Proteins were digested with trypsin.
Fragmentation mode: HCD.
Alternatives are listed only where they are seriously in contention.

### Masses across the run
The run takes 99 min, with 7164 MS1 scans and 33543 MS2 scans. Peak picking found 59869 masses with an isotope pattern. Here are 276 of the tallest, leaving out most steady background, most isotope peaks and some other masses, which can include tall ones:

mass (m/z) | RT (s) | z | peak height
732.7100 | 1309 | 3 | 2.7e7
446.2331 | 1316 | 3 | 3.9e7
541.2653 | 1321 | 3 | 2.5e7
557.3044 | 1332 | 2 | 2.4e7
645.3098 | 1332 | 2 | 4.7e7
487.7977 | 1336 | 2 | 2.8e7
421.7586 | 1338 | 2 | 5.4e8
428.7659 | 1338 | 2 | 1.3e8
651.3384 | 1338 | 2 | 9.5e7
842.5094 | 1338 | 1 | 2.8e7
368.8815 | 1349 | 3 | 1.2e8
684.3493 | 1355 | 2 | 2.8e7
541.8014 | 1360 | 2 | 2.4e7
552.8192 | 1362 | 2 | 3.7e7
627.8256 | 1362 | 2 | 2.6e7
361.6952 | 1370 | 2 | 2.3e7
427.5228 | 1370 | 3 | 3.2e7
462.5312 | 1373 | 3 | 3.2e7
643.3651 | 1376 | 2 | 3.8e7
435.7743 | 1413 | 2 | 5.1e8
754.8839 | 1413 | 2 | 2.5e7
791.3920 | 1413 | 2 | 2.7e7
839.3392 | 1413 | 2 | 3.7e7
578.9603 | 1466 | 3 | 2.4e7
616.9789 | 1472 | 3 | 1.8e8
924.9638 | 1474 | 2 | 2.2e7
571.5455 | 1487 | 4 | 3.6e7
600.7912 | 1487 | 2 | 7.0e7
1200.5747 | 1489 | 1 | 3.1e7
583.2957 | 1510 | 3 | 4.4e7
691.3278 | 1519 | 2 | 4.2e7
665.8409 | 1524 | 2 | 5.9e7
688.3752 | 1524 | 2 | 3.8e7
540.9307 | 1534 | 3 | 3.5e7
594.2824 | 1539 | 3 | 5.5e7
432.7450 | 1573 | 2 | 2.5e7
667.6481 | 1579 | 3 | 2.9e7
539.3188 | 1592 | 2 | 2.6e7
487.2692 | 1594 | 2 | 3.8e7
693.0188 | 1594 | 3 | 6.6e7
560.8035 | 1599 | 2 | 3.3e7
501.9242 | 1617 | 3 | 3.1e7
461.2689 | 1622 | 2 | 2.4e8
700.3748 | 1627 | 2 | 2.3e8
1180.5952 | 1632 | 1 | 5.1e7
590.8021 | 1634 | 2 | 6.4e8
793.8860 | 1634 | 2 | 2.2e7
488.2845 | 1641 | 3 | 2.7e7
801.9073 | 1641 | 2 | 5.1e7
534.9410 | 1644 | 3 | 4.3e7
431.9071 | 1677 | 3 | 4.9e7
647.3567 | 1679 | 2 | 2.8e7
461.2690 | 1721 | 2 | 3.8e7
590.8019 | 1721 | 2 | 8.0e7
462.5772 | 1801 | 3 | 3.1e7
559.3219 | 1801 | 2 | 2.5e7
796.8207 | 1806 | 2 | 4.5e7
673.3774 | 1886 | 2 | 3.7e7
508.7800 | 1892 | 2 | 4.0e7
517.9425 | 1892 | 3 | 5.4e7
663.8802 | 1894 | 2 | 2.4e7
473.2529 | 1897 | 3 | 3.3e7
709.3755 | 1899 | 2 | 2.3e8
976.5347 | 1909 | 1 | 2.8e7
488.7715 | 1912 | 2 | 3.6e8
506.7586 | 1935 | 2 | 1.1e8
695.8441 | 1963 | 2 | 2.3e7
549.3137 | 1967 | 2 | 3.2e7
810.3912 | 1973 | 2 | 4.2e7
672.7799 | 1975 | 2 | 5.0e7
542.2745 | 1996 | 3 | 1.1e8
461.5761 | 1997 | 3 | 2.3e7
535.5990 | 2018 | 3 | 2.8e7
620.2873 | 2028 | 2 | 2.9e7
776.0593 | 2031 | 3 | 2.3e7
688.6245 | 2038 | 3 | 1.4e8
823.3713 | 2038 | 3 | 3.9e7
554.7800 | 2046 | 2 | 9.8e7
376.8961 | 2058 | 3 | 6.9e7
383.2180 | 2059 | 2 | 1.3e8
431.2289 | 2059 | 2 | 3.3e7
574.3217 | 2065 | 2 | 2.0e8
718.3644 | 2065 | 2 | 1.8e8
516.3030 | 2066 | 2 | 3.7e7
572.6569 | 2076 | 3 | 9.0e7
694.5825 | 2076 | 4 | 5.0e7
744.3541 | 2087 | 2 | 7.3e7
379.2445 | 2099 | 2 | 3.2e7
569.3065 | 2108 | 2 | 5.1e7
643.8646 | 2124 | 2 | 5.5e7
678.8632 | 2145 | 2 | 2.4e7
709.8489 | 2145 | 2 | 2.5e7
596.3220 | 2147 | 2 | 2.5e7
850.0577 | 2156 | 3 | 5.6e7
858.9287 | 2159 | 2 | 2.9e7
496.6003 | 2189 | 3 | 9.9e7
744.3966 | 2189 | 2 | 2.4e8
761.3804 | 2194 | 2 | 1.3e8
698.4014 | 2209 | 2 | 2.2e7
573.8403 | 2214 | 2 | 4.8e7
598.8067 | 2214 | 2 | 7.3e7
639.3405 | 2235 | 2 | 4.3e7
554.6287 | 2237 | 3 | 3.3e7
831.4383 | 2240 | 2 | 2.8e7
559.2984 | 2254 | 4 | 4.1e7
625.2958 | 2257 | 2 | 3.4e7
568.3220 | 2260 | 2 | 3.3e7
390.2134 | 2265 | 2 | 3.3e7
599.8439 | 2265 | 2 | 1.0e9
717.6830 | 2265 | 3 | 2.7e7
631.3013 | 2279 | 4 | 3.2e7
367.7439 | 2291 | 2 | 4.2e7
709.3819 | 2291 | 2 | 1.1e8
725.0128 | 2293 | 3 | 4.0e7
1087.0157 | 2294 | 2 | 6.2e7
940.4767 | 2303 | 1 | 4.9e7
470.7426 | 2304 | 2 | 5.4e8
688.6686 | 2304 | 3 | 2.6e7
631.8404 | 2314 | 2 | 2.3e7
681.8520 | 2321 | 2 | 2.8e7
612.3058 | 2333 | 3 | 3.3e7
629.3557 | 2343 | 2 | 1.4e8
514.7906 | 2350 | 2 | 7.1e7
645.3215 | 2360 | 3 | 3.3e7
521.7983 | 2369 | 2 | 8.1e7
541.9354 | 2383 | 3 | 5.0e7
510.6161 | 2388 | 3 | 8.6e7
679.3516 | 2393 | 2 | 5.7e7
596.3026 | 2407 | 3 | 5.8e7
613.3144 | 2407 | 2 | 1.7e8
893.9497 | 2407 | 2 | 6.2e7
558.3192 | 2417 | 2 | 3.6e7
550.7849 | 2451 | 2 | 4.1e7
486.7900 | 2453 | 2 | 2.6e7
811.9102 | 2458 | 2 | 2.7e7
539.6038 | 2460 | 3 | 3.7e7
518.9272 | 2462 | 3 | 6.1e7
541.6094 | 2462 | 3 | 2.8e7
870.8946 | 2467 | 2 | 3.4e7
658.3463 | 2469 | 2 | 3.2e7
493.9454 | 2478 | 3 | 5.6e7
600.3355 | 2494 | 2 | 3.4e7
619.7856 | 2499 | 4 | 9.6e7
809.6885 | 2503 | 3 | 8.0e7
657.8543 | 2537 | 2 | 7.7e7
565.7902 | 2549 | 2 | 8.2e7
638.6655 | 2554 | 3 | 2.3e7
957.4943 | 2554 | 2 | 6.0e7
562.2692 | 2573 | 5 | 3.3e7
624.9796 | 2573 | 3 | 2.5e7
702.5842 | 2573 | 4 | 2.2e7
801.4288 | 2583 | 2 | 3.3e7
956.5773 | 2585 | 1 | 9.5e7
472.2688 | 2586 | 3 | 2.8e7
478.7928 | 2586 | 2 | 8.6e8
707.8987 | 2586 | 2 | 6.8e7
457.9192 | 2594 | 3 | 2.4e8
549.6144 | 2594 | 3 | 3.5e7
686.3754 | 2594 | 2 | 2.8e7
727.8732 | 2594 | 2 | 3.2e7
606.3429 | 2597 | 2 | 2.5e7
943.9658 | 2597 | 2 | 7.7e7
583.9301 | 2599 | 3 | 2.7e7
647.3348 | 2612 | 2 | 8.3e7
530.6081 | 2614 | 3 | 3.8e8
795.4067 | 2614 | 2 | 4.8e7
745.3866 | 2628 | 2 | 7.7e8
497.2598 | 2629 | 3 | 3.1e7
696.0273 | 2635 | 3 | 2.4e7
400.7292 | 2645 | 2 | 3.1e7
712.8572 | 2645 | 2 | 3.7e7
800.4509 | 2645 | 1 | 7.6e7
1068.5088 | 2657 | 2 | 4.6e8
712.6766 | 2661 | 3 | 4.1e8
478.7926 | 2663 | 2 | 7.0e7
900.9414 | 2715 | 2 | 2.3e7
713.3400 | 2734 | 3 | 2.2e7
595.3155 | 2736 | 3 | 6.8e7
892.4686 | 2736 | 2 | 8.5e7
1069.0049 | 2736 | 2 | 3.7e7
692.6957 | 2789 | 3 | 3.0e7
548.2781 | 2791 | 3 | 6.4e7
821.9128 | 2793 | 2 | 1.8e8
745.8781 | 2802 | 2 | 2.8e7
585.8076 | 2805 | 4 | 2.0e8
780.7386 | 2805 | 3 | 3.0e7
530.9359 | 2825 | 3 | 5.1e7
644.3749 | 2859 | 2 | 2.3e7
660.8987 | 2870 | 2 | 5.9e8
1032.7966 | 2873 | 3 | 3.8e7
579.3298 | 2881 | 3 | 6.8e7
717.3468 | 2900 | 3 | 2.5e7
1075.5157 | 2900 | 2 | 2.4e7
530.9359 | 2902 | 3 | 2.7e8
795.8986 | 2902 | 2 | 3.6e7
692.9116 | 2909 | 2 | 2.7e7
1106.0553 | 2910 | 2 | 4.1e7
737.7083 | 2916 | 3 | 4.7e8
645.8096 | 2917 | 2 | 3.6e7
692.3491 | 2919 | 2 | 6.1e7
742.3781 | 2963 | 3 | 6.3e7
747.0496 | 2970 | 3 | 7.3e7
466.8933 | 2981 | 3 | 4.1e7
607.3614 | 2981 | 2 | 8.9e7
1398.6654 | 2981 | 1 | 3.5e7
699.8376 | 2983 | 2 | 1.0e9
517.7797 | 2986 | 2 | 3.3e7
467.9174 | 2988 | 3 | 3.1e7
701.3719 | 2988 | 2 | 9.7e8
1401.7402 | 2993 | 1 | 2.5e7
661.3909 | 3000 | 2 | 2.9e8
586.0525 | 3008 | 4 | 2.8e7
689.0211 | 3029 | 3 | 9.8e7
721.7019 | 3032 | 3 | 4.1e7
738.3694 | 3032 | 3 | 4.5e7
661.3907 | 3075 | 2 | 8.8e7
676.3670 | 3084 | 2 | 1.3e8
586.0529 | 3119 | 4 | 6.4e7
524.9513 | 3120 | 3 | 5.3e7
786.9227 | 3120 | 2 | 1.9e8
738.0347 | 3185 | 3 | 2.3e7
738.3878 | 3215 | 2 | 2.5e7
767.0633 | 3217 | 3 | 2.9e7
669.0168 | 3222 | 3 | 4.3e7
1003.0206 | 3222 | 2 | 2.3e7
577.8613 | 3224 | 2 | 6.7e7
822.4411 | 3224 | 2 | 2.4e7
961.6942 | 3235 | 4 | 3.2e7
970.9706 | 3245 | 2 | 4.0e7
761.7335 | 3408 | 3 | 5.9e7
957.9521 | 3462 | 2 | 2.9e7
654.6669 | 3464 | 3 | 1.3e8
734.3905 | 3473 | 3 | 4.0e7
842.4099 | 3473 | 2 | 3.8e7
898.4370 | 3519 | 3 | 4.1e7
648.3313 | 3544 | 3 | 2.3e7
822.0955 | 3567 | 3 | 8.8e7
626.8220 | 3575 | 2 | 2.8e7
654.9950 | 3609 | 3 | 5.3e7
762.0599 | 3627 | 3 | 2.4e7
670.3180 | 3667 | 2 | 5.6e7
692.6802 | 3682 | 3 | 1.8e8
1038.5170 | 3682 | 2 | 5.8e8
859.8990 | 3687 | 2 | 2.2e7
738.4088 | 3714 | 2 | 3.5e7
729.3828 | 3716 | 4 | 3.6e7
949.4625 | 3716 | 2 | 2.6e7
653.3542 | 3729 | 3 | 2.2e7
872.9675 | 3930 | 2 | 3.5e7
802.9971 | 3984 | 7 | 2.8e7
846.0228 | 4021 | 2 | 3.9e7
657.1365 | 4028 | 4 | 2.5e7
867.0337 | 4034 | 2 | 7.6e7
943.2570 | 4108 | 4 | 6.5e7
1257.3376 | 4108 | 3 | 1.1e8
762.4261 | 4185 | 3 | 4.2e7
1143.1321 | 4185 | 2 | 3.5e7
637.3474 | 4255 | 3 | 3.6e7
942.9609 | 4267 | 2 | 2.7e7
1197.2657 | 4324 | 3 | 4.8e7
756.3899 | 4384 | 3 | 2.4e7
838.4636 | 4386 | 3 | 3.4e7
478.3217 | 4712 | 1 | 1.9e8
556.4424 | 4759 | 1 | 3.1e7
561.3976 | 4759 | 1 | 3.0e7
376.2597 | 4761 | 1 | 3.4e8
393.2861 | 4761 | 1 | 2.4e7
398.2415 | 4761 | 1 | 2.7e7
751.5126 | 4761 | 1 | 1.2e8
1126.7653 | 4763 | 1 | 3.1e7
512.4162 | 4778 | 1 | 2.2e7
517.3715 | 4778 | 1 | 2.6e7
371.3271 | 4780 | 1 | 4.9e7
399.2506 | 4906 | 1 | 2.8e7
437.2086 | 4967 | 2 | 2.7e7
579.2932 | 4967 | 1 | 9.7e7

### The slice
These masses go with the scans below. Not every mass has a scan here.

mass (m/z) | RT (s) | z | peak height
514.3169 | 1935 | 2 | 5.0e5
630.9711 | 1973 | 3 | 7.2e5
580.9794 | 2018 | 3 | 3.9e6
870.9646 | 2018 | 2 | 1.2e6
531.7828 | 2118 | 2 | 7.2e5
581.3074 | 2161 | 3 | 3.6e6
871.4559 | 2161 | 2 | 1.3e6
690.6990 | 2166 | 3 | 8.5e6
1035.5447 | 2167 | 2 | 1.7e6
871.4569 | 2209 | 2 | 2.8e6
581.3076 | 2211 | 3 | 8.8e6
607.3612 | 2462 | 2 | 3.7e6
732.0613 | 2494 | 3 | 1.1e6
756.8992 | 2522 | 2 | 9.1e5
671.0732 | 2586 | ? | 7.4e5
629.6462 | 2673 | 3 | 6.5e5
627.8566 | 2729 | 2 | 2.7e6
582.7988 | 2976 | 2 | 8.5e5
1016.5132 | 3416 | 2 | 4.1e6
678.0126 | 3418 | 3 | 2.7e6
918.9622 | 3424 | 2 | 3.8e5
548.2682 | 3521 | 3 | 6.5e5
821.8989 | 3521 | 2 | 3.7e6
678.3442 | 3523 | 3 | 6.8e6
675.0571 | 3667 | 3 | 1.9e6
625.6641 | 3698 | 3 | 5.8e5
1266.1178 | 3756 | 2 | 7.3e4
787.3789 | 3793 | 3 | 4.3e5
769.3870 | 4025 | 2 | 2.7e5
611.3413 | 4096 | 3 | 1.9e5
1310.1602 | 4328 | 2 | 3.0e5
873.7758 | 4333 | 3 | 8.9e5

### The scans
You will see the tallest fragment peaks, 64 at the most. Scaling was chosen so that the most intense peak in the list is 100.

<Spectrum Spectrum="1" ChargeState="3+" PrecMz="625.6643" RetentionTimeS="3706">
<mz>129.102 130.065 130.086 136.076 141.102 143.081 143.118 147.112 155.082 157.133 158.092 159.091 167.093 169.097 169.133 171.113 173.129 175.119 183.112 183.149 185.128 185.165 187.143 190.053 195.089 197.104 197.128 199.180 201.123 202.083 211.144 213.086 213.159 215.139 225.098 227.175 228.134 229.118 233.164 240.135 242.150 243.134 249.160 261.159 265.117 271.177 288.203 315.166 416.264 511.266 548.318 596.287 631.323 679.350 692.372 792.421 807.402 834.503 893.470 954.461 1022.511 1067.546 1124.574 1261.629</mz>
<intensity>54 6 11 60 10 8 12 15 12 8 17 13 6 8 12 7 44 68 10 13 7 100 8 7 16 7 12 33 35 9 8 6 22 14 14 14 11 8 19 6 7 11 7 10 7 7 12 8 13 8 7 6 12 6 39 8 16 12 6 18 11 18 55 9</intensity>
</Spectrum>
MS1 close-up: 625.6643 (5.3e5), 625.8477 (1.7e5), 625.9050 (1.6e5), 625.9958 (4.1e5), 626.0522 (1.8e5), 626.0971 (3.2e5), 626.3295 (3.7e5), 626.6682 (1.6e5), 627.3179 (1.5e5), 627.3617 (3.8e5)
Rank 1: VISLNSHGLFDFEQLR (99%)
Assignments:
158.09  y1-NH3
175.12  y1
185.17  a2
213.16  b2
271.18  y2-NH3
288.20  y2
315.17  int SLN
416.26  y3
631.32  y10²⁺
692.37  y5
807.40  y6
954.46  y7
1067.55  y8
1124.57  y9
1261.63  y10

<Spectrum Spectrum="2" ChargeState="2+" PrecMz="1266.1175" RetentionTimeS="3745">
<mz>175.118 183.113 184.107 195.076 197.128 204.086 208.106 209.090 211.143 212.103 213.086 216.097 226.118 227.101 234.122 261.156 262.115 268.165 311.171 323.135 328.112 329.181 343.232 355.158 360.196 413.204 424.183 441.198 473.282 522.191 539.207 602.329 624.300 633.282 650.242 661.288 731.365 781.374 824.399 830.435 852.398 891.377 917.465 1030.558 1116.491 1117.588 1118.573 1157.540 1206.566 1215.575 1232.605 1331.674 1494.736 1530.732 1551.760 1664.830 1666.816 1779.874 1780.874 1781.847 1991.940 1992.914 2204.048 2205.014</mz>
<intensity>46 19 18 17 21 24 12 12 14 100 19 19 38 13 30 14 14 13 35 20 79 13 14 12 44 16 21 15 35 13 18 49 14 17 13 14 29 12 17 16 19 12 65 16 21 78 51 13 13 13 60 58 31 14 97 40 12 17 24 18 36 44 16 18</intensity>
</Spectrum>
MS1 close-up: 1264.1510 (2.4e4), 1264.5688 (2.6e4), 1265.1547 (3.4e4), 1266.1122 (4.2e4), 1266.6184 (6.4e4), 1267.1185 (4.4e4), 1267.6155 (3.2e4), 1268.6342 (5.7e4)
Rank 1: LSQPNPDDLGYVDSISVEEIGGAR (99%)
Assignments:
175.12  y1
183.11  b2-H2O
184.11  int PN-CO
212.10  int PN
213.09  int PD
216.10  int SQ
226.12  int QP
311.17  b3-H2O
328.11  int PDD
329.18  b3
360.20  y4
424.18  int PNPD
441.20  int PDDL
473.28  y5
539.21  int PNPDD
602.33  y6
731.37  y7
830.44  y8
917.47  y9
1030.56  y10
1117.59  y11
1157.54  y22-NH3²⁺
1215.58  y12-NH3
1232.61  y12
1331.67  y13
1494.74  y14
1551.76  y15
1664.83  y16
1779.87  y17
1780.87  y17 13C
1991.94  y19

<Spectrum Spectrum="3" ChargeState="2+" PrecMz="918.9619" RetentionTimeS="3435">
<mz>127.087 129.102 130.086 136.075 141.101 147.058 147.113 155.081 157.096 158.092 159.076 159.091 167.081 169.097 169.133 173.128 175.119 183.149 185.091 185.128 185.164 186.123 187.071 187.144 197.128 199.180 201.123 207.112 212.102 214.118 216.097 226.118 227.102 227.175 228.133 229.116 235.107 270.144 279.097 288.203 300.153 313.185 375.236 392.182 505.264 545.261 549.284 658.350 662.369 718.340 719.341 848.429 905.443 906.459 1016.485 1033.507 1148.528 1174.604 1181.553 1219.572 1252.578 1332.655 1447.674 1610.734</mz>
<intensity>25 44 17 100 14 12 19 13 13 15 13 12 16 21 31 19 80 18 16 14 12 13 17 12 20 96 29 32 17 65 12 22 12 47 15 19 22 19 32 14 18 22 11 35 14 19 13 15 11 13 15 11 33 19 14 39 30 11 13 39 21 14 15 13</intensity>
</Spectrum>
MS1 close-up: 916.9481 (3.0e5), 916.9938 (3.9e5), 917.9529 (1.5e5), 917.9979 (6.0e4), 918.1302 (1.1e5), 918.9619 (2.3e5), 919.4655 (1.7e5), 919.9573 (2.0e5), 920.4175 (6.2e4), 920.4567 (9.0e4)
Rank 1: LIYDLADQGGELC[+71.0371]SLR (90%)
Assignments:
136.08  imm(Y)
158.09  y1-NH3
159.08  int AD-CO
173.13  int SL-CO
175.12  y1
185.13  int LA
187.07  int AD
199.18  a2
201.12  int SL
227.18  b2
229.12  int DL
279.10  int YD
288.20  y2
300.15  int DLA
375.24  y3
392.18  int IYD
505.26  b4
549.28  y4
662.37  y5
848.43  y7
905.44  y8
1016.49  y9-NH3
1033.51  y9
1148.53  y10
1219.57  y11
1332.66  y12
1447.67  y13
1610.73  y14

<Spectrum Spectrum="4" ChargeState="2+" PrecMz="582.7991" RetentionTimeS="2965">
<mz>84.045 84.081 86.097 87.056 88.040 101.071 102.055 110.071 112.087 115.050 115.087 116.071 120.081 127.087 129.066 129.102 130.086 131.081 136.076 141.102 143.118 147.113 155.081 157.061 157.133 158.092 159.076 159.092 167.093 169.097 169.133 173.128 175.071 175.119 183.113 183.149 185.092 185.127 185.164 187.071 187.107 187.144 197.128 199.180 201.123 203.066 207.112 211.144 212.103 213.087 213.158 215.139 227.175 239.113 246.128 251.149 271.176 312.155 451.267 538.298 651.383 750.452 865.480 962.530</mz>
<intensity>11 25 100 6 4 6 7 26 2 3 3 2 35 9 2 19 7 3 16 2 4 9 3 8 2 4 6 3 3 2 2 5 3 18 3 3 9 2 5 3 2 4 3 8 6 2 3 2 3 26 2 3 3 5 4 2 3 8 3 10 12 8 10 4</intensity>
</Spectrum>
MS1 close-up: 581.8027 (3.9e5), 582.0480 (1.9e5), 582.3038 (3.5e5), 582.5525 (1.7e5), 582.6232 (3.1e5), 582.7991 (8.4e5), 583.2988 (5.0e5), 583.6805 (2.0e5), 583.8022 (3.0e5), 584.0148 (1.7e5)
Rank 1: SDPDVLSYLR (99%)
Assignments:
86.10  imm(L/I)
88.04  imm(D)
112.09  imm(R-NH3)
136.08  imm(Y)
158.09  y1-NH3
175.07  a2
175.12  y1
203.07  b2
271.18  y2-NH3
312.16  int PDV
451.27  y3
538.30  y4
651.38  y5
750.45  y6
865.48  y7
962.53  y8

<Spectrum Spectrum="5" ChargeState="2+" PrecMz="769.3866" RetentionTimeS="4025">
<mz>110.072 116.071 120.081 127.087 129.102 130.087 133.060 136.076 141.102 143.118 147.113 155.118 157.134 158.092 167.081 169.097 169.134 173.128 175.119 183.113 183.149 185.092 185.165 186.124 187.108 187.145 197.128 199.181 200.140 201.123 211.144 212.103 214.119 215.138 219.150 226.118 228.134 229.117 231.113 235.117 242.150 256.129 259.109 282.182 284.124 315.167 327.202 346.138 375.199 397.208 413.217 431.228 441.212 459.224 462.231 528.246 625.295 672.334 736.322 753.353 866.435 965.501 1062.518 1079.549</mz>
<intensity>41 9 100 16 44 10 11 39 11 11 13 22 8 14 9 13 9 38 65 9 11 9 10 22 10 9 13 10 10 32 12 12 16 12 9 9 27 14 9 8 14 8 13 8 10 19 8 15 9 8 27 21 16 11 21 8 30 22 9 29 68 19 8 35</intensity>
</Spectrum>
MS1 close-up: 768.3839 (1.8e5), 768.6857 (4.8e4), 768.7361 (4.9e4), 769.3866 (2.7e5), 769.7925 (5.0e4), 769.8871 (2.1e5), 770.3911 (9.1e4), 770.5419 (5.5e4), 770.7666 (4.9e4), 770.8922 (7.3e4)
Rank 1: [-17.0265]-QFSINVLQYSAER (99%)
Assignments:
120.08  imm(F)
136.08  imm(Y)
158.09  y1-NH3
173.13  int SI-CO
175.12  y1
183.11  int SI-H2O
186.12  int NV-CO
200.14  int IN-CO
201.12  int SI
214.12  int NV
228.13  int IN
231.11  a2
242.15  int LQ
259.11  b2
315.17  int SIN
327.20  int INV
346.14  b3
375.20  y3
431.23  a4
441.21  b4-H2O
459.22  b4
462.23  y4
625.30  y5
672.33  b6
736.32  y6-NH3
753.35  y6
866.44  y7
965.50  y8
1062.52  y9-NH3
1079.55  y9

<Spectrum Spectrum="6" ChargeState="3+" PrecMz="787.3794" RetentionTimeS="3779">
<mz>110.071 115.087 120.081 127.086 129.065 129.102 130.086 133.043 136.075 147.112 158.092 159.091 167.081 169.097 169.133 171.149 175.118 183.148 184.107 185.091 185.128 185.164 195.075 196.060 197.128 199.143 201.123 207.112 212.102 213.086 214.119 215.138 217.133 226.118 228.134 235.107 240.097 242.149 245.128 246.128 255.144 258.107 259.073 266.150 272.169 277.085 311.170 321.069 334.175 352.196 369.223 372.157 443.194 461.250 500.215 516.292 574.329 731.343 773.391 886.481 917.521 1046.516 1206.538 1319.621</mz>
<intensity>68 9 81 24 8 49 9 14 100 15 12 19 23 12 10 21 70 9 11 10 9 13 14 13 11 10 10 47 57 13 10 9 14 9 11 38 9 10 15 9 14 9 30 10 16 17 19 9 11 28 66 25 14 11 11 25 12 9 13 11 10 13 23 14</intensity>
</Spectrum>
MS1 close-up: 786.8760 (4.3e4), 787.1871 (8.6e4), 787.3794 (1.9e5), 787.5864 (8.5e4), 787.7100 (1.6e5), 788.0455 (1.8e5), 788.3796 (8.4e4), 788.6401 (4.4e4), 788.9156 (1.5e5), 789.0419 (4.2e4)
Rank 1: EM[+15.9949]LAGVNPNVIC[+57.0215]C[+57.0215]LQEFPPR (99%)
Assignments:
120.08  imm(F)
133.04  imm(C(cam))
158.09  y1-NH3
175.12  y1
213.09  b2-CH4SO
228.13  int AGV
242.15  int LAG
255.14  y2-NH3
259.07  b2-H2O
272.17  y2
277.09  b2
311.17  int VNP
352.20  y3-NH3
369.22  y3
372.16  b3-H2O
443.19  b4-H2O
500.22  b5-H2O
516.29  y4
731.34  b7
773.39  y6
886.48  y7
1046.52  y8
1206.54  y9
1319.62  y10

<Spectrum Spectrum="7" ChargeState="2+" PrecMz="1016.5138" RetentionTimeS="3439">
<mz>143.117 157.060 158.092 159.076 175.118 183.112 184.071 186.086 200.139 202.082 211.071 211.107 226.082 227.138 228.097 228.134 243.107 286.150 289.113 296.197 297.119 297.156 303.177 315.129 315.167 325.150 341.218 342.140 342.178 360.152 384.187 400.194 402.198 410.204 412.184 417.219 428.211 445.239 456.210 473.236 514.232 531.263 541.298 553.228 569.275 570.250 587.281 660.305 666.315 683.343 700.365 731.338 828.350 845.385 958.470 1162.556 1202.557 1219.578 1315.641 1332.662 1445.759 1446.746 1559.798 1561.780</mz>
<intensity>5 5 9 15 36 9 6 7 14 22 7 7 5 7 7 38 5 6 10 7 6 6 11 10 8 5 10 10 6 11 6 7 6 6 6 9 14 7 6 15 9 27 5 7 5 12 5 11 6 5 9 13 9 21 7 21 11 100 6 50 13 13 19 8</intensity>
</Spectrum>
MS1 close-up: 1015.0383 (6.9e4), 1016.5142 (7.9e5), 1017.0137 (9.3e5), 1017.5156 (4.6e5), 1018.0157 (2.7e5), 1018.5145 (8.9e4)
Rank 1: ASSNLNLLGFGINAENNQR (99%)
Assignments:
158.09  y1-NH3
159.08  b2
175.12  y1
184.07  int SN-H2O
186.09  int NA
200.14  int NL-CO
202.08  int SN
228.10  b3-H2O
228.13  int NL
243.11  int NQ
286.15  y2-NH3
289.11  int SSN
297.12  int NAE-H2O
297.16  int SNL-H2O
303.18  y2
315.13  int NAE
315.17  int SNL
341.22  int LNL
342.14  b4-H2O
342.18  int NLN
360.15  b4
400.19  y3-NH3
402.20  int SSNL
417.22  y3
428.21  int INAE
445.24  a5
456.21  b5-NH3
473.24  b5
514.23  y4-NH3
531.26  y4
570.25  b6-NH3
587.28  b6
660.31  y5
683.34  b7-NH3
700.37  b7
731.34  y6
828.35  y7-NH3
845.39  y7
958.47  y8
1162.56  y10
1202.56  y11-NH3
1219.58  y11
1315.64  y12-NH3
1332.66  y12
1445.76  y13
1559.80  y14

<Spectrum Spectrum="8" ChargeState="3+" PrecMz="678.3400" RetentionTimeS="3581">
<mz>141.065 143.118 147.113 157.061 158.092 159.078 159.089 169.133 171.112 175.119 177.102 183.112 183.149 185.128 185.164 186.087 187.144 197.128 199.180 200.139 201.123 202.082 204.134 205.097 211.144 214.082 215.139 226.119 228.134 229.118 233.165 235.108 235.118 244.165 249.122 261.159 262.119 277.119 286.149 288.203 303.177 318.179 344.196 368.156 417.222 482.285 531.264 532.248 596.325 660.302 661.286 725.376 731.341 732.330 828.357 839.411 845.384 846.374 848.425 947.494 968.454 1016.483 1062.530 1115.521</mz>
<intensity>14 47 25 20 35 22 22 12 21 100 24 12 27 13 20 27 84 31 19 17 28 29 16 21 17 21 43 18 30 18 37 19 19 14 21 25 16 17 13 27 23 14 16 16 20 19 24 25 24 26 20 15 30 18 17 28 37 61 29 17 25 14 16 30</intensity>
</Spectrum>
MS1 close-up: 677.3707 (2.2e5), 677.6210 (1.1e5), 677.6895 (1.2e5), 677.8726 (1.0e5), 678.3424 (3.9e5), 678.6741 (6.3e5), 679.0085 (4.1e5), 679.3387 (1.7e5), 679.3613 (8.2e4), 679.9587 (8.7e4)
Rank 1: ASSNLDLLGFGINAENNQR (70%); else ASSNLNLLGFGINAEN[+0.9840]NQR (10%); else ASSNLNLLGFGIN[+0.9840]AENNQR (5%); else something else (15%)
Assignments for the first candidate:
141.07  b2-H2O
158.09  y1-NH3
159.08  b2
175.12  y1
262.12  int GFG
286.15  y2-NH3
303.18  y2
318.18  int LGF
417.22  y3
531.26  y4
660.30  y5
731.34  y6
828.36  y7-NH3
845.38  y7

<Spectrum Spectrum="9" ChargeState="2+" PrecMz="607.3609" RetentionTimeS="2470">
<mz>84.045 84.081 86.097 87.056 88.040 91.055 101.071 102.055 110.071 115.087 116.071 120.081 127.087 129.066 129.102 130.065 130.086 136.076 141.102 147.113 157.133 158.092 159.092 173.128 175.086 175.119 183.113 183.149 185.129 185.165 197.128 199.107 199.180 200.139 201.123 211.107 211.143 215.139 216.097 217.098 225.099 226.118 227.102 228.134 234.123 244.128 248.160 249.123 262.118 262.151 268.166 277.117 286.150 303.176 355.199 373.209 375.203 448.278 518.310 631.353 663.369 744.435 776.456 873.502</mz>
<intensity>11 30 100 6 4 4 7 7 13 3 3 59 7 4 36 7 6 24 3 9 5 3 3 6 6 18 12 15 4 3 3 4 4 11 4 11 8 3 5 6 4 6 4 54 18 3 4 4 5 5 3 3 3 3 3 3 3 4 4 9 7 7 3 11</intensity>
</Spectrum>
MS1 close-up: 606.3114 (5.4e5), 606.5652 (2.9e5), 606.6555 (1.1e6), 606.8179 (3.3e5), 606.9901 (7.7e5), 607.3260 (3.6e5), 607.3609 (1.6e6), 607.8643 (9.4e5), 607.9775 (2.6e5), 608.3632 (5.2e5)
Rank 1: LNIPLGSASLTK (99%)
Assignments:
84.08  imm(K-NH3)
86.10  imm(L/I)
87.06  imm(N)
129.10  y1-H2O
130.09  y1-NH3
147.11  y1
200.14  a2
211.11  b2-NH3
216.10  int GSA
228.13  b2
248.16  y2
268.17  int PLG
355.20  int PLGS
373.21  int ASLT
448.28  y4
663.37  y7
776.46  y8
873.50  y9

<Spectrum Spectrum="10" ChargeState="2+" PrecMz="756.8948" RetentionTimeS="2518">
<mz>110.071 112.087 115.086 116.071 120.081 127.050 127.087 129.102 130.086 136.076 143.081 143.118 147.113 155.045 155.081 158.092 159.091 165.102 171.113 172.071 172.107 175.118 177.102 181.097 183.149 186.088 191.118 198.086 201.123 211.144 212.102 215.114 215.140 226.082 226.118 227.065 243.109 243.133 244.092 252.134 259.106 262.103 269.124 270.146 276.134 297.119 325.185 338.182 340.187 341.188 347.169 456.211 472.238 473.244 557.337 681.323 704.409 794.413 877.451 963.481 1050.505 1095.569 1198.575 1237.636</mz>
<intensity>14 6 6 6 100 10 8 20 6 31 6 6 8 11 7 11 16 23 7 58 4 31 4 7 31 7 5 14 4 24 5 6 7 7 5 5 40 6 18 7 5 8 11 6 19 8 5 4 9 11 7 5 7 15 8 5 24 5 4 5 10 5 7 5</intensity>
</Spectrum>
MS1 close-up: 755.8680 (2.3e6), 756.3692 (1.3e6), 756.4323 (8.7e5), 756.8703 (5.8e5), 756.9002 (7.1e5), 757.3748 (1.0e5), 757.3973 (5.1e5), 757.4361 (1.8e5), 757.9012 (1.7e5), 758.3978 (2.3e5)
Rank 1: FQAASTILATGGYGR (90%)
Assignments:
112.09  imm(R-NH3)
120.08  imm(F)
136.08  imm(Y)
158.09  y1-NH3
175.12  y1
215.11  y2-NH3
259.11  b2-NH3
276.13  b2
347.17  b3
681.32  y7
794.41  y8
1095.57  y11
1237.64  y13
Likely co-fragmented peptide: GNAAFSSGDFPTAIR [z=2] - b2 172.07, b3 243.11, y5 557.34, y6 704.41, y9 963.48

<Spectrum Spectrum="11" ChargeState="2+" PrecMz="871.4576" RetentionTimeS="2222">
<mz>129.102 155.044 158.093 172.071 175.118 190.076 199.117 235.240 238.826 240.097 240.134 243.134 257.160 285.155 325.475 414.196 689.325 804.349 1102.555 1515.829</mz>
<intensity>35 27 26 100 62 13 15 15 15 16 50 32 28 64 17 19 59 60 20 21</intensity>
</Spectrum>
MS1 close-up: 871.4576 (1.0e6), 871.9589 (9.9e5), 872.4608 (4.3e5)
Rank 1: GNLELLGLKN[+0.9840]EQQER (50%); else something else (50%)
Assignments:
155.04  b2-NH3
158.09  y1-NH3
172.07  b2
175.12  y1
243.13  int LE
257.16  a3
285.16  b3
414.20  b4
689.33  y5
804.35  y6
1102.56  y9

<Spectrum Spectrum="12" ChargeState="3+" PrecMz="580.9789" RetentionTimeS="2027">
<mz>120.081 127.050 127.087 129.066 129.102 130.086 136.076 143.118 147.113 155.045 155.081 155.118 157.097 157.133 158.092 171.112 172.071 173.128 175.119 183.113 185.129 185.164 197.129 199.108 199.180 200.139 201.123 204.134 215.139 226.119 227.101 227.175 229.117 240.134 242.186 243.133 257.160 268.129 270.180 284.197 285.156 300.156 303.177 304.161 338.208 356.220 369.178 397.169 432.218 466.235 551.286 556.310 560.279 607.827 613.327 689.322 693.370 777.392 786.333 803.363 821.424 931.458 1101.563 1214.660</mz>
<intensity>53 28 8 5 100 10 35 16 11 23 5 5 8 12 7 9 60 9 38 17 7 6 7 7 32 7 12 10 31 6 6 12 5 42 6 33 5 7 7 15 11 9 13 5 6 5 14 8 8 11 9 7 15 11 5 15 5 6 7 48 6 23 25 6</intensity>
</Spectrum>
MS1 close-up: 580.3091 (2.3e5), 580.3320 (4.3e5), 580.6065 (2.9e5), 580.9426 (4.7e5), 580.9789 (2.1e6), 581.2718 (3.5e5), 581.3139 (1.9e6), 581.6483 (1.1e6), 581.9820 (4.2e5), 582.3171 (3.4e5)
Rank 1: GNLELLGLKNEQQER (99%)
Assignments:
155.05  b2-NH3
158.09  y1-NH3
172.07  b2
175.12  y1
257.16  a3
268.13  b3-NH3
284.20  int LLG
285.16  b3
304.16  y2
338.21  int LEL-H2O
356.22  int LEL
397.17  b4-NH3
432.22  y3
466.24  y7²⁺
551.29  y9²⁺
560.28  y4
607.83  y10²⁺
689.32  y5
786.33  y6-NH3
803.36  y6
931.46  y7
1101.56  y9

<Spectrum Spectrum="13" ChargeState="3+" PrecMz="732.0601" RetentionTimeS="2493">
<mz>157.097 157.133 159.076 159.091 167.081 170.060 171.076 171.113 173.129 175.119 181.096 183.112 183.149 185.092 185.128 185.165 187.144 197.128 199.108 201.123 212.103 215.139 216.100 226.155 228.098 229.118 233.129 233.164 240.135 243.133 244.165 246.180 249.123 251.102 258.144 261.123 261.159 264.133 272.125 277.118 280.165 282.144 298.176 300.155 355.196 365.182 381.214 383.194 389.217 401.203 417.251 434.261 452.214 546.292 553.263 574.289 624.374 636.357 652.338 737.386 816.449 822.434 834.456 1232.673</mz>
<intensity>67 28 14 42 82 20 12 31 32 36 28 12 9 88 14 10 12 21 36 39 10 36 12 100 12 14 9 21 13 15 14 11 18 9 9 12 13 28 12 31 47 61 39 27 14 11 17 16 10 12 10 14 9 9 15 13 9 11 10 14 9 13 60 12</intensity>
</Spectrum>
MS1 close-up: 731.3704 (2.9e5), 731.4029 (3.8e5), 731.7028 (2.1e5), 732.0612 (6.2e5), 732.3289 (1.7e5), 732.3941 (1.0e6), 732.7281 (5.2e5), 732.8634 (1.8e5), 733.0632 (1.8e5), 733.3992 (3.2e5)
Rank 1: PSLFEYPKPTTVPTTTSTVK (90%)
Assignments:
157.10  a2
167.08  b2-H2O
185.09  b2
246.18  y2
280.17  b3-H2O
282.14  int PTT-H2O
298.18  b3
300.16  int PTT
389.22  int YPK
401.20  int PTTT
434.26  y4
546.29  a5
553.26  int LFEY
574.29  b5
624.37  int PKPTTV
636.36  y6
816.45  y8-H2O
834.46  y8
1232.67  y12

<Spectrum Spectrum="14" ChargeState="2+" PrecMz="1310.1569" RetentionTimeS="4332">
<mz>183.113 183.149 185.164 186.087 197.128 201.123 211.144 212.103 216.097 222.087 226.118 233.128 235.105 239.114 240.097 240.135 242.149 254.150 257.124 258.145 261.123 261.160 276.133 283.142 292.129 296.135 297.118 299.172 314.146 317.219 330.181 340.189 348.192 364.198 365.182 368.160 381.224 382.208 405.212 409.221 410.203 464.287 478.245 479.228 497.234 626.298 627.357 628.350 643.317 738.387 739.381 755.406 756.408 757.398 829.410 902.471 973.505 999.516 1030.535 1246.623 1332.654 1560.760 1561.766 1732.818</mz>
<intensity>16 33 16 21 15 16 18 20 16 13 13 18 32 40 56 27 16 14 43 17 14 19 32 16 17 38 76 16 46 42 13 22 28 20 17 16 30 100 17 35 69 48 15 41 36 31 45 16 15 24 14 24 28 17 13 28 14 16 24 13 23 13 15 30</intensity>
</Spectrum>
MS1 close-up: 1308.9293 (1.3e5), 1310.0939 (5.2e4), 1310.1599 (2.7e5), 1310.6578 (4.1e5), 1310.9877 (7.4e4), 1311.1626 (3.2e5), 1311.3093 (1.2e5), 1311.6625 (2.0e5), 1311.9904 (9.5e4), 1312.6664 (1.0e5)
Rank 1: QQGISFLIGDVESSQGAFQYFGLK (99%)
Assignments:
183.11  int IS-H2O
186.09  int QG
201.12  int IS
216.10  int SQ
235.11  int SF
239.11  b2-H2O
240.10  b2-NH3
240.14  int GIS-H2O
257.12  b2
258.15  int GIS
261.16  int FL
276.13  int FQ
292.13  int QY
296.14  b3-H2O
297.12  b3-NH3
299.17  int QGI
314.15  b3
317.22  y3
330.18  int ISF-H2O
348.19  int ISF
368.16  int YFG
405.21  int GISF
409.22  b4-H2O
410.20  b4-NH3
464.29  y4
497.23  b5-NH3
627.36  y5
643.32  b6-H2O
738.39  y6-NH3
755.41  y6
756.41  b7-H2O
757.40  b7-NH3
902.47  y7
973.51  y8
1030.54  y9
1332.65  y12
1560.76  y14
1561.77  y14 13C
1732.82  y16

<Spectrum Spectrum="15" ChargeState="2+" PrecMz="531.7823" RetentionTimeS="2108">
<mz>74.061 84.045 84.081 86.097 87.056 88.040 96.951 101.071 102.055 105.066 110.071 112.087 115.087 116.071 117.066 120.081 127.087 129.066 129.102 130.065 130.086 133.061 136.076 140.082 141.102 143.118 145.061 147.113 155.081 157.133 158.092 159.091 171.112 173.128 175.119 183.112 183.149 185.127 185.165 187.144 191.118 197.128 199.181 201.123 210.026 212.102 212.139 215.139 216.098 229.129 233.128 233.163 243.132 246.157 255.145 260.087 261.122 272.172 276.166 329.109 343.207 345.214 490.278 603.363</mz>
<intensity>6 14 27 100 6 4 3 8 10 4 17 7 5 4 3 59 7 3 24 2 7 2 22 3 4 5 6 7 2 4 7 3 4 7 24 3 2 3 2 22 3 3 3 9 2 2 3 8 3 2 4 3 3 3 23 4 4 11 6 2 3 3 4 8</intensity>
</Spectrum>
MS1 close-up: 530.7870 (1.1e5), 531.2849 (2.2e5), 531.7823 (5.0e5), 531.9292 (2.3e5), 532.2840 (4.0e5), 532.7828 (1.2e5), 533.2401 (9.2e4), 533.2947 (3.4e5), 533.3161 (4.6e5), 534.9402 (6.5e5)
Rank 1: SGDSILFAPR (99%)
Assignments:
86.10  imm(L/I)
88.04  imm(D)
112.09  imm(R-NH3)
117.07  a2
120.08  imm(F)
145.06  b2
158.09  y1-NH3
173.13  int SI-CO
175.12  y1
183.11  int SI-H2O
201.12  int SI
255.15  y2-NH3
260.09  b3
272.17  y2
329.11  b4-H2O
343.21  y3
490.28  y4
603.36  y5

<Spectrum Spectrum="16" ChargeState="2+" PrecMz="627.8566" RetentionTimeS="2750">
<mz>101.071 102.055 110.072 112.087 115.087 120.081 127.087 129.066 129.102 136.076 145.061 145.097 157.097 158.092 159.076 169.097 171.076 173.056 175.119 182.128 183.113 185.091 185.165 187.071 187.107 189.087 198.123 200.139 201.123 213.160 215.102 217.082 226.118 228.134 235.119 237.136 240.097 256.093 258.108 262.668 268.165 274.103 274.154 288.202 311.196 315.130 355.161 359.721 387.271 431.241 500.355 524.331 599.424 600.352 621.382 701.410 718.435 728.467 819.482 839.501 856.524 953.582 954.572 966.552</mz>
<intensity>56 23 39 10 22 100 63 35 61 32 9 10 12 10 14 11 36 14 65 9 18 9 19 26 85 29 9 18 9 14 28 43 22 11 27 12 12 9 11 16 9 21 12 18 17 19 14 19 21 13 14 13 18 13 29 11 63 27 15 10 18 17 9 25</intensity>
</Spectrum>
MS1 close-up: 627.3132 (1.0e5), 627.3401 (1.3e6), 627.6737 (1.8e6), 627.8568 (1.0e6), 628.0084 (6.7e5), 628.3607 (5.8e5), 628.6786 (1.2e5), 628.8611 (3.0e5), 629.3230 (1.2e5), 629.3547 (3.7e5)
Rank 1: DVSPQEVLVIR (99%)
Assignments:
101.07  imm(Q)
102.06  imm(E)
112.09  imm(R-NH3)
158.09  y1-NH3
175.12  y1
187.11  a2
215.10  b2
288.20  y2
355.16  int PQE
387.27  y3
500.36  y4
599.42  y5
728.47  y6
839.50  y7-NH3
856.52  y7
953.58  y8

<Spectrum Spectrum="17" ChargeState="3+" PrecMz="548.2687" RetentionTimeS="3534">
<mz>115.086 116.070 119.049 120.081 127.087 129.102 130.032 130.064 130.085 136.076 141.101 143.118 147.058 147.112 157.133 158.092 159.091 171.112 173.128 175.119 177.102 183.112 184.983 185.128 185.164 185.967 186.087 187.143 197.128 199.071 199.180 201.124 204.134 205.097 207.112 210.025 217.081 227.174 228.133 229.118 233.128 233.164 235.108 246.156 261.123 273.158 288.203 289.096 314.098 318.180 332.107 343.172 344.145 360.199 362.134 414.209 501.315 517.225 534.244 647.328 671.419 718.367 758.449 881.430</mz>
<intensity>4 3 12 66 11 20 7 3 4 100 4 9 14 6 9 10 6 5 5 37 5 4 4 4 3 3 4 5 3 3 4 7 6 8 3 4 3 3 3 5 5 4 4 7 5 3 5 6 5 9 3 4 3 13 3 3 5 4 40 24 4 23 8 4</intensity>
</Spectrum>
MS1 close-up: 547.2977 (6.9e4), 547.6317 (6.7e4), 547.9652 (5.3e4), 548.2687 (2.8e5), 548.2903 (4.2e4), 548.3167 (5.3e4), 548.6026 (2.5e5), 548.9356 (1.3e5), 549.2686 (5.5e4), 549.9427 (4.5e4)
Rank 1: FGILDDTYALC[+71.0371]NAR (90%)
Assignments:
120.08  imm(F)
136.08  imm(Y)
143.12  int GI-CO
157.13  int AL-CO
158.09  y1-NH3
171.11  int GI
175.12  y1
177.10  a2
185.13  int AL
186.09  int NA
199.07  int DT-H2O
199.18  int IL-CO
201.12  int LD-CO
205.10  b2
207.11  int YA-CO
217.08  int DT
227.17  int IL
229.12  int LD
235.11  int YA
246.16  y2
289.10  int C[+71.0371]N
314.10  int DDT-H2O
318.18  b3
332.11  int DDT
343.17  y3-NH3
344.15  int LDD
360.20  y3
534.24  y4
647.33  y5
718.37  y6
881.43  y7

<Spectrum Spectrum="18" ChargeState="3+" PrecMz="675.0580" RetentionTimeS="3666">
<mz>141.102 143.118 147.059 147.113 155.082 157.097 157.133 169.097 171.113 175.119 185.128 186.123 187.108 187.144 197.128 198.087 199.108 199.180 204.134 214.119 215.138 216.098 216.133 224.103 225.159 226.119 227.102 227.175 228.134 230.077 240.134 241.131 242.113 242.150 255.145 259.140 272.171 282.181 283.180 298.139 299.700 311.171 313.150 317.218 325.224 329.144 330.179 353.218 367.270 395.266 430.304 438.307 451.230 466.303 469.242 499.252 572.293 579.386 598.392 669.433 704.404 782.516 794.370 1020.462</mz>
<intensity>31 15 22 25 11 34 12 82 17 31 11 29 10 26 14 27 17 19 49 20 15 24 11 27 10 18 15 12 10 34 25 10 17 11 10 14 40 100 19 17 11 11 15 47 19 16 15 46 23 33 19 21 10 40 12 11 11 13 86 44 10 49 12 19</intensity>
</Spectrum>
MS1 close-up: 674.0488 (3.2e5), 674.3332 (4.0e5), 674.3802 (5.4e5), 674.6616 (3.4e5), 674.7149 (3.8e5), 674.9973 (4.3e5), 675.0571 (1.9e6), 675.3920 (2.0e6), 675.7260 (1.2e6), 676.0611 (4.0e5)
Rank 1: GVSK[+43.0058]AVDNVNTIIAPALIGK (40%); else something else (60%)
Assignments:
147.11  y1
157.10  b2
186.12  y2-H2O
187.11  y2-NH3
204.13  y2
216.13  a3
226.12  b3-H2O
240.13  int APA
282.18  int IAP
299.70  y6²⁺
317.22  y3
329.14  int VDN
330.18  int SK[+43.0058]A
353.22  int IAPA
395.27  int IIAP
430.30  y4
469.24  b5-NH3
598.39  y6
669.43  y7
782.52  y8

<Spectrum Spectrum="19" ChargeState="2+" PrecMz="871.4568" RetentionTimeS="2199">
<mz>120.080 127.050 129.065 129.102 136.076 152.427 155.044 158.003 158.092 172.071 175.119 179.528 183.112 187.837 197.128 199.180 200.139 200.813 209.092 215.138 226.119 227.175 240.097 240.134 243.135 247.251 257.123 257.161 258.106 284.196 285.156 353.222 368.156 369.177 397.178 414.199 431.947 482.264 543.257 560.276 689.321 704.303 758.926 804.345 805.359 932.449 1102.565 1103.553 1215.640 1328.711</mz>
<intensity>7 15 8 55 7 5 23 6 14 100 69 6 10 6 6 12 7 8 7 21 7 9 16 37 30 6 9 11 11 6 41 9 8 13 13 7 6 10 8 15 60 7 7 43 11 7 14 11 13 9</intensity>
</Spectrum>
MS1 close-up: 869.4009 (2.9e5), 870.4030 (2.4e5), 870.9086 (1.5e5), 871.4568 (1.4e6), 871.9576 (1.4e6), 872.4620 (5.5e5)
Compared with scan 12, the neutral mass is about 0.98 Da heavier. The peaks in common include scan 12's b2, b3, y1, y4 and y5. Shifted by that mass: that scan's y6 to 804.35, y7 to 932.45, y9 to 1102.57.
Rank 1: GNLELLGLKN[+0.9840]EQQER (99%)
Assignments:
155.04  b2-NH3
158.09  y1-NH3
172.07  b2
175.12  y1
199.18  int LL-CO
215.14  int LE-CO
227.18  int LL
240.10  int EQ-H2O
243.14  int LE
257.12  int QQ
257.16  a3
258.11  int EQ
284.20  int LLG
285.16  b3
397.18  b4-NH3
414.20  b4
543.26  y4-NH3
560.28  y4
689.32  y5
804.35  y6
932.45  y7
1102.57  y9
1215.64  y10
1328.71  y11

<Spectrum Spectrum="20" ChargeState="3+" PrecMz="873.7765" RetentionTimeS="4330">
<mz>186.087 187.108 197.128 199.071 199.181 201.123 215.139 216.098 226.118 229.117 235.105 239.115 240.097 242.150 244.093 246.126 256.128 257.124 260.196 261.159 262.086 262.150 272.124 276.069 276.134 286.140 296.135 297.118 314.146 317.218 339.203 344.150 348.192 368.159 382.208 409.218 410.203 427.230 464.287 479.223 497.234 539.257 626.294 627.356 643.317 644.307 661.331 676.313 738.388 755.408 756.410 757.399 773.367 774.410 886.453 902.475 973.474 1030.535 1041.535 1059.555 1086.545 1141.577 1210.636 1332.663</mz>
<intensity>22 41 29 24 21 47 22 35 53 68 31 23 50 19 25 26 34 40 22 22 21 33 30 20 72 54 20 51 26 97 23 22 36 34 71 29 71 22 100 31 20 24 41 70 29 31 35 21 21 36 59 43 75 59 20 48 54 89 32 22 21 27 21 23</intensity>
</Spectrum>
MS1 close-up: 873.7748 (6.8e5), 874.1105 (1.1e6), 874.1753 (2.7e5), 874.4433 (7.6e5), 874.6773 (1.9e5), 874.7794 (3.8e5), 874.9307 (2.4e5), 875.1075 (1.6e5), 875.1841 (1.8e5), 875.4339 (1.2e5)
Same neutral mass as scan 14, in a different charge state and at about the same time. Recurring here: scan 14's b3, y3, y4, y5, y6, y7, y9 and y12.
Rank 1: QQGISFLIGDVESSQGAFQYFGLK (99%)
Assignments:
186.09  int QG
201.12  int IS
216.10  int SQ
229.12  int VE
235.11  int SF
239.12  b2-H2O
240.10  b2-NH3
257.12  b2
260.20  y2
261.16  int FL
272.12  int GDV
276.13  int FQ
286.14  int IGD
296.14  b3-H2O
297.12  b3-NH3
314.15  b3
317.22  y3
348.19  int ISF
368.16  int YFG
409.22  b4-H2O
410.20  b4-NH3
427.23  b4
464.29  y4
497.23  b5-NH3
627.36  y5
643.32  b6-H2O
644.31  b6-NH3
661.33  b6
738.39  y6-NH3
755.41  y6
756.41  b7-H2O
774.41  b7
902.48  y7
1030.54  y9
1041.54  b10-H2O
1059.56  b10
1332.66  y12

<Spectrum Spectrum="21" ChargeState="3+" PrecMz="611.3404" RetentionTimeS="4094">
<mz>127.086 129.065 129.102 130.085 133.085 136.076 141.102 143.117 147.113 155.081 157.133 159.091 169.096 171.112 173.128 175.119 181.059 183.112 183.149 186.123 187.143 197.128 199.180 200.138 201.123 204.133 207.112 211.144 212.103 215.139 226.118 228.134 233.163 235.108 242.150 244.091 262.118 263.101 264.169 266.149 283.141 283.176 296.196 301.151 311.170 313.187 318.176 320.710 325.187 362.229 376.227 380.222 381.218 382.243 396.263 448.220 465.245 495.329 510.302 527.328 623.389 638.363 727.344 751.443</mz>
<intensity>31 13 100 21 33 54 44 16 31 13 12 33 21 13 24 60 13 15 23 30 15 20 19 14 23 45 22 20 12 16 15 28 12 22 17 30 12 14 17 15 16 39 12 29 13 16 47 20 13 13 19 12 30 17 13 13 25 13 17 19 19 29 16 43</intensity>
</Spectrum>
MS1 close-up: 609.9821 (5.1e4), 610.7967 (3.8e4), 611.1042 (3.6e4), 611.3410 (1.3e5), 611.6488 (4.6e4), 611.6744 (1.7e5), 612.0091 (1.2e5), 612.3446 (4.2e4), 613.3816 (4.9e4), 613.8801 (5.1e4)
Rank 1: [+43.0058]-IPKIQQLLQDFFNGK (40%); else [+43.0058]-IPKLQQLLQDFFNGK (40%); else IPK[+43.0058]IQQLLQDFFNGK (10%)
Assignments for the first candidate:
129.10  a1
130.09  y1-NH3
147.11  y1
183.11  b3-NH3²⁺
186.12  y2-H2O
204.13  y2
301.15  y3-NH3
318.18  y3
376.23  b6²⁺
382.24  b3
448.22  y4-NH3
465.25  y4
495.33  b4
623.39  b5
727.34  y6
751.44  b6

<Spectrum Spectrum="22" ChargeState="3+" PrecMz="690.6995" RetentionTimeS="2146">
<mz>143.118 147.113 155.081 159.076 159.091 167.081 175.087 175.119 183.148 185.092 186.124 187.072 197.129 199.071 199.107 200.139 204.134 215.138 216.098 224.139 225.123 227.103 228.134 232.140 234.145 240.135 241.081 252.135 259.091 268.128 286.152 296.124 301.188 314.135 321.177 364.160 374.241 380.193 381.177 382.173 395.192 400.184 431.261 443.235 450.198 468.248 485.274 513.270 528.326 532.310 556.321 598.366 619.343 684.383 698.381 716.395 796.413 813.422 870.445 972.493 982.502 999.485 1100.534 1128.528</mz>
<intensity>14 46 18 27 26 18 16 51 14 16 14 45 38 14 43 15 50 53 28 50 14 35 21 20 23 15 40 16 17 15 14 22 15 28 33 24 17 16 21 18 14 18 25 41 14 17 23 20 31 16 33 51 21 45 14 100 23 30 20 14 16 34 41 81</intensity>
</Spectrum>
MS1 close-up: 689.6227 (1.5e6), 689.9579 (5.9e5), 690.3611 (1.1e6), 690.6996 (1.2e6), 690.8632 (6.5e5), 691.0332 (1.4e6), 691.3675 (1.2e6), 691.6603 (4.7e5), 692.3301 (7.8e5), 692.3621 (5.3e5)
Rank 1: RASQLQEGEEILPSTGGIGK (99%)
Assignments:
147.11  y1
186.12  y2-H2O
204.13  y2
216.10  int TGG
228.13  int GGI
374.24  y4
400.18  int PSTGG
431.26  y5
443.24  b4
513.27  int PSTGGI
528.33  a5
532.31  y6
556.32  b5
619.34  y7
684.38  b6
698.38  y8-H2O
716.40  y8
813.42  b7
870.45  b8
999.49  b9
1100.53  a10
1128.53  b10

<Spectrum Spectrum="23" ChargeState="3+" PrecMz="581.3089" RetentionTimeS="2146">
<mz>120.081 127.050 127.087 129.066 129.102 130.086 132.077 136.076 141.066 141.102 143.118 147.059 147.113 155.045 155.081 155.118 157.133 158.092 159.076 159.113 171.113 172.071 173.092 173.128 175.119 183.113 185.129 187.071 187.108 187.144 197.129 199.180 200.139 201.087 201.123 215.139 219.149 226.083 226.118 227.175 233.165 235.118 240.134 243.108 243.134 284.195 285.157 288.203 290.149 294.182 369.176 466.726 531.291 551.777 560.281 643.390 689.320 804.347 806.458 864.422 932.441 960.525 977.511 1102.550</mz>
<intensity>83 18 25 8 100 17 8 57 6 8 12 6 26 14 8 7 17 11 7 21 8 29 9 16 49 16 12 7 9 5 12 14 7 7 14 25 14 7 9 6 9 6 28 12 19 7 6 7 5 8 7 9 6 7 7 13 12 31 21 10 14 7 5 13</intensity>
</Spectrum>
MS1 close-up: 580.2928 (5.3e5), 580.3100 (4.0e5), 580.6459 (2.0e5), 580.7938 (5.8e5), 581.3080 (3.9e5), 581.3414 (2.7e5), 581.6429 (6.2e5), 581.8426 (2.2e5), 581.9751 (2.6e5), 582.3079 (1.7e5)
The same neutral mass as scan 19, at another charge. The peaks in common include that scan's b2, b3, y1, y4, y5, y6, y7 and y9.
Rank 1: GNLELLGLKN[+0.9840]EQQER (98%)
Assignments:
155.05  b2-NH3
158.09  y1-NH3
172.07  b2
175.12  y1
284.20  int LLG
285.16  b3
466.73  y7²⁺
551.78  y9²⁺
560.28  y4
689.32  y5
804.35  y6
932.44  y7
1102.55  y9

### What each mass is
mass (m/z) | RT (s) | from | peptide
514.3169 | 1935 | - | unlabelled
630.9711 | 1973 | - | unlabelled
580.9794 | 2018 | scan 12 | GNLELLGLKNEQQER
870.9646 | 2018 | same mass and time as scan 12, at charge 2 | GNLELLGLKNEQQER
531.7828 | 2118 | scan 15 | SGDSILFAPR
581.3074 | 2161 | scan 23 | GNLELLGLKN[+0.9840]EQQER
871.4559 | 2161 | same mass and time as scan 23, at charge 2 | GNLELLGLKN[+0.9840]EQQER
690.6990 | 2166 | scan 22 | RASQLQEGEEILPSTGGIGK
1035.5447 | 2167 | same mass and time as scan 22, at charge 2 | RASQLQEGEEILPSTGGIGK
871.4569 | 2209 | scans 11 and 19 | GNLELLGLKN[+0.9840]EQQER
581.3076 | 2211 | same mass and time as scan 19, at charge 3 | GNLELLGLKN[+0.9840]EQQER
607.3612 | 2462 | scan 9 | LNIPLGSASLTK
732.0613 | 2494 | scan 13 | PSLFEYPKPTTVPTTTSTVK
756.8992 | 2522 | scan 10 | FQAASTILATGGYGR
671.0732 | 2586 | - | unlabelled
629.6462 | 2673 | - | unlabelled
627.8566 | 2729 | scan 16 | DVSPQEVLVIR
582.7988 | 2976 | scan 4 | SDPDVLSYLR
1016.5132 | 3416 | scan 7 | ASSNLNLLGFGINAENNQR
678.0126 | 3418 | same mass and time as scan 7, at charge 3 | ASSNLNLLGFGINAENNQR
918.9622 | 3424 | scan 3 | LIYDLADQGGELC[+71.0371]SLR
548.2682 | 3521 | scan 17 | FGILDDTYALC[+71.0371]NAR
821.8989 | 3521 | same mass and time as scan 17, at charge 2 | FGILDDTYALC[+71.0371]NAR
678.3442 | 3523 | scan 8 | ASSNLDLLGFGINAENNQR (uncertain)
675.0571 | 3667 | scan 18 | GVSK[+43.0058]AVDNVNTIIAPALIGK (only a guess)
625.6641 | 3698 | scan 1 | VISLNSHGLFDFEQLR
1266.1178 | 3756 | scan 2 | LSQPNPDDLGYVDSISVEEIGGAR
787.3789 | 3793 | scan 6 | EM[+15.9949]LAGVNPNVIC[+57.0215]C[+57.0215]LQEFPPR
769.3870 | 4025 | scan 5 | [-17.0265]-QFSINVLQYSAER
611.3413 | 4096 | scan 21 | [+43.0058]-IPKIQQLLQDFFNGK (site uncertain)
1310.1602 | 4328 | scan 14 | QQGISFLIGDVESSQGAFQYFGLK
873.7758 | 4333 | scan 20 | QQGISFLIGDVESSQGAFQYFGLK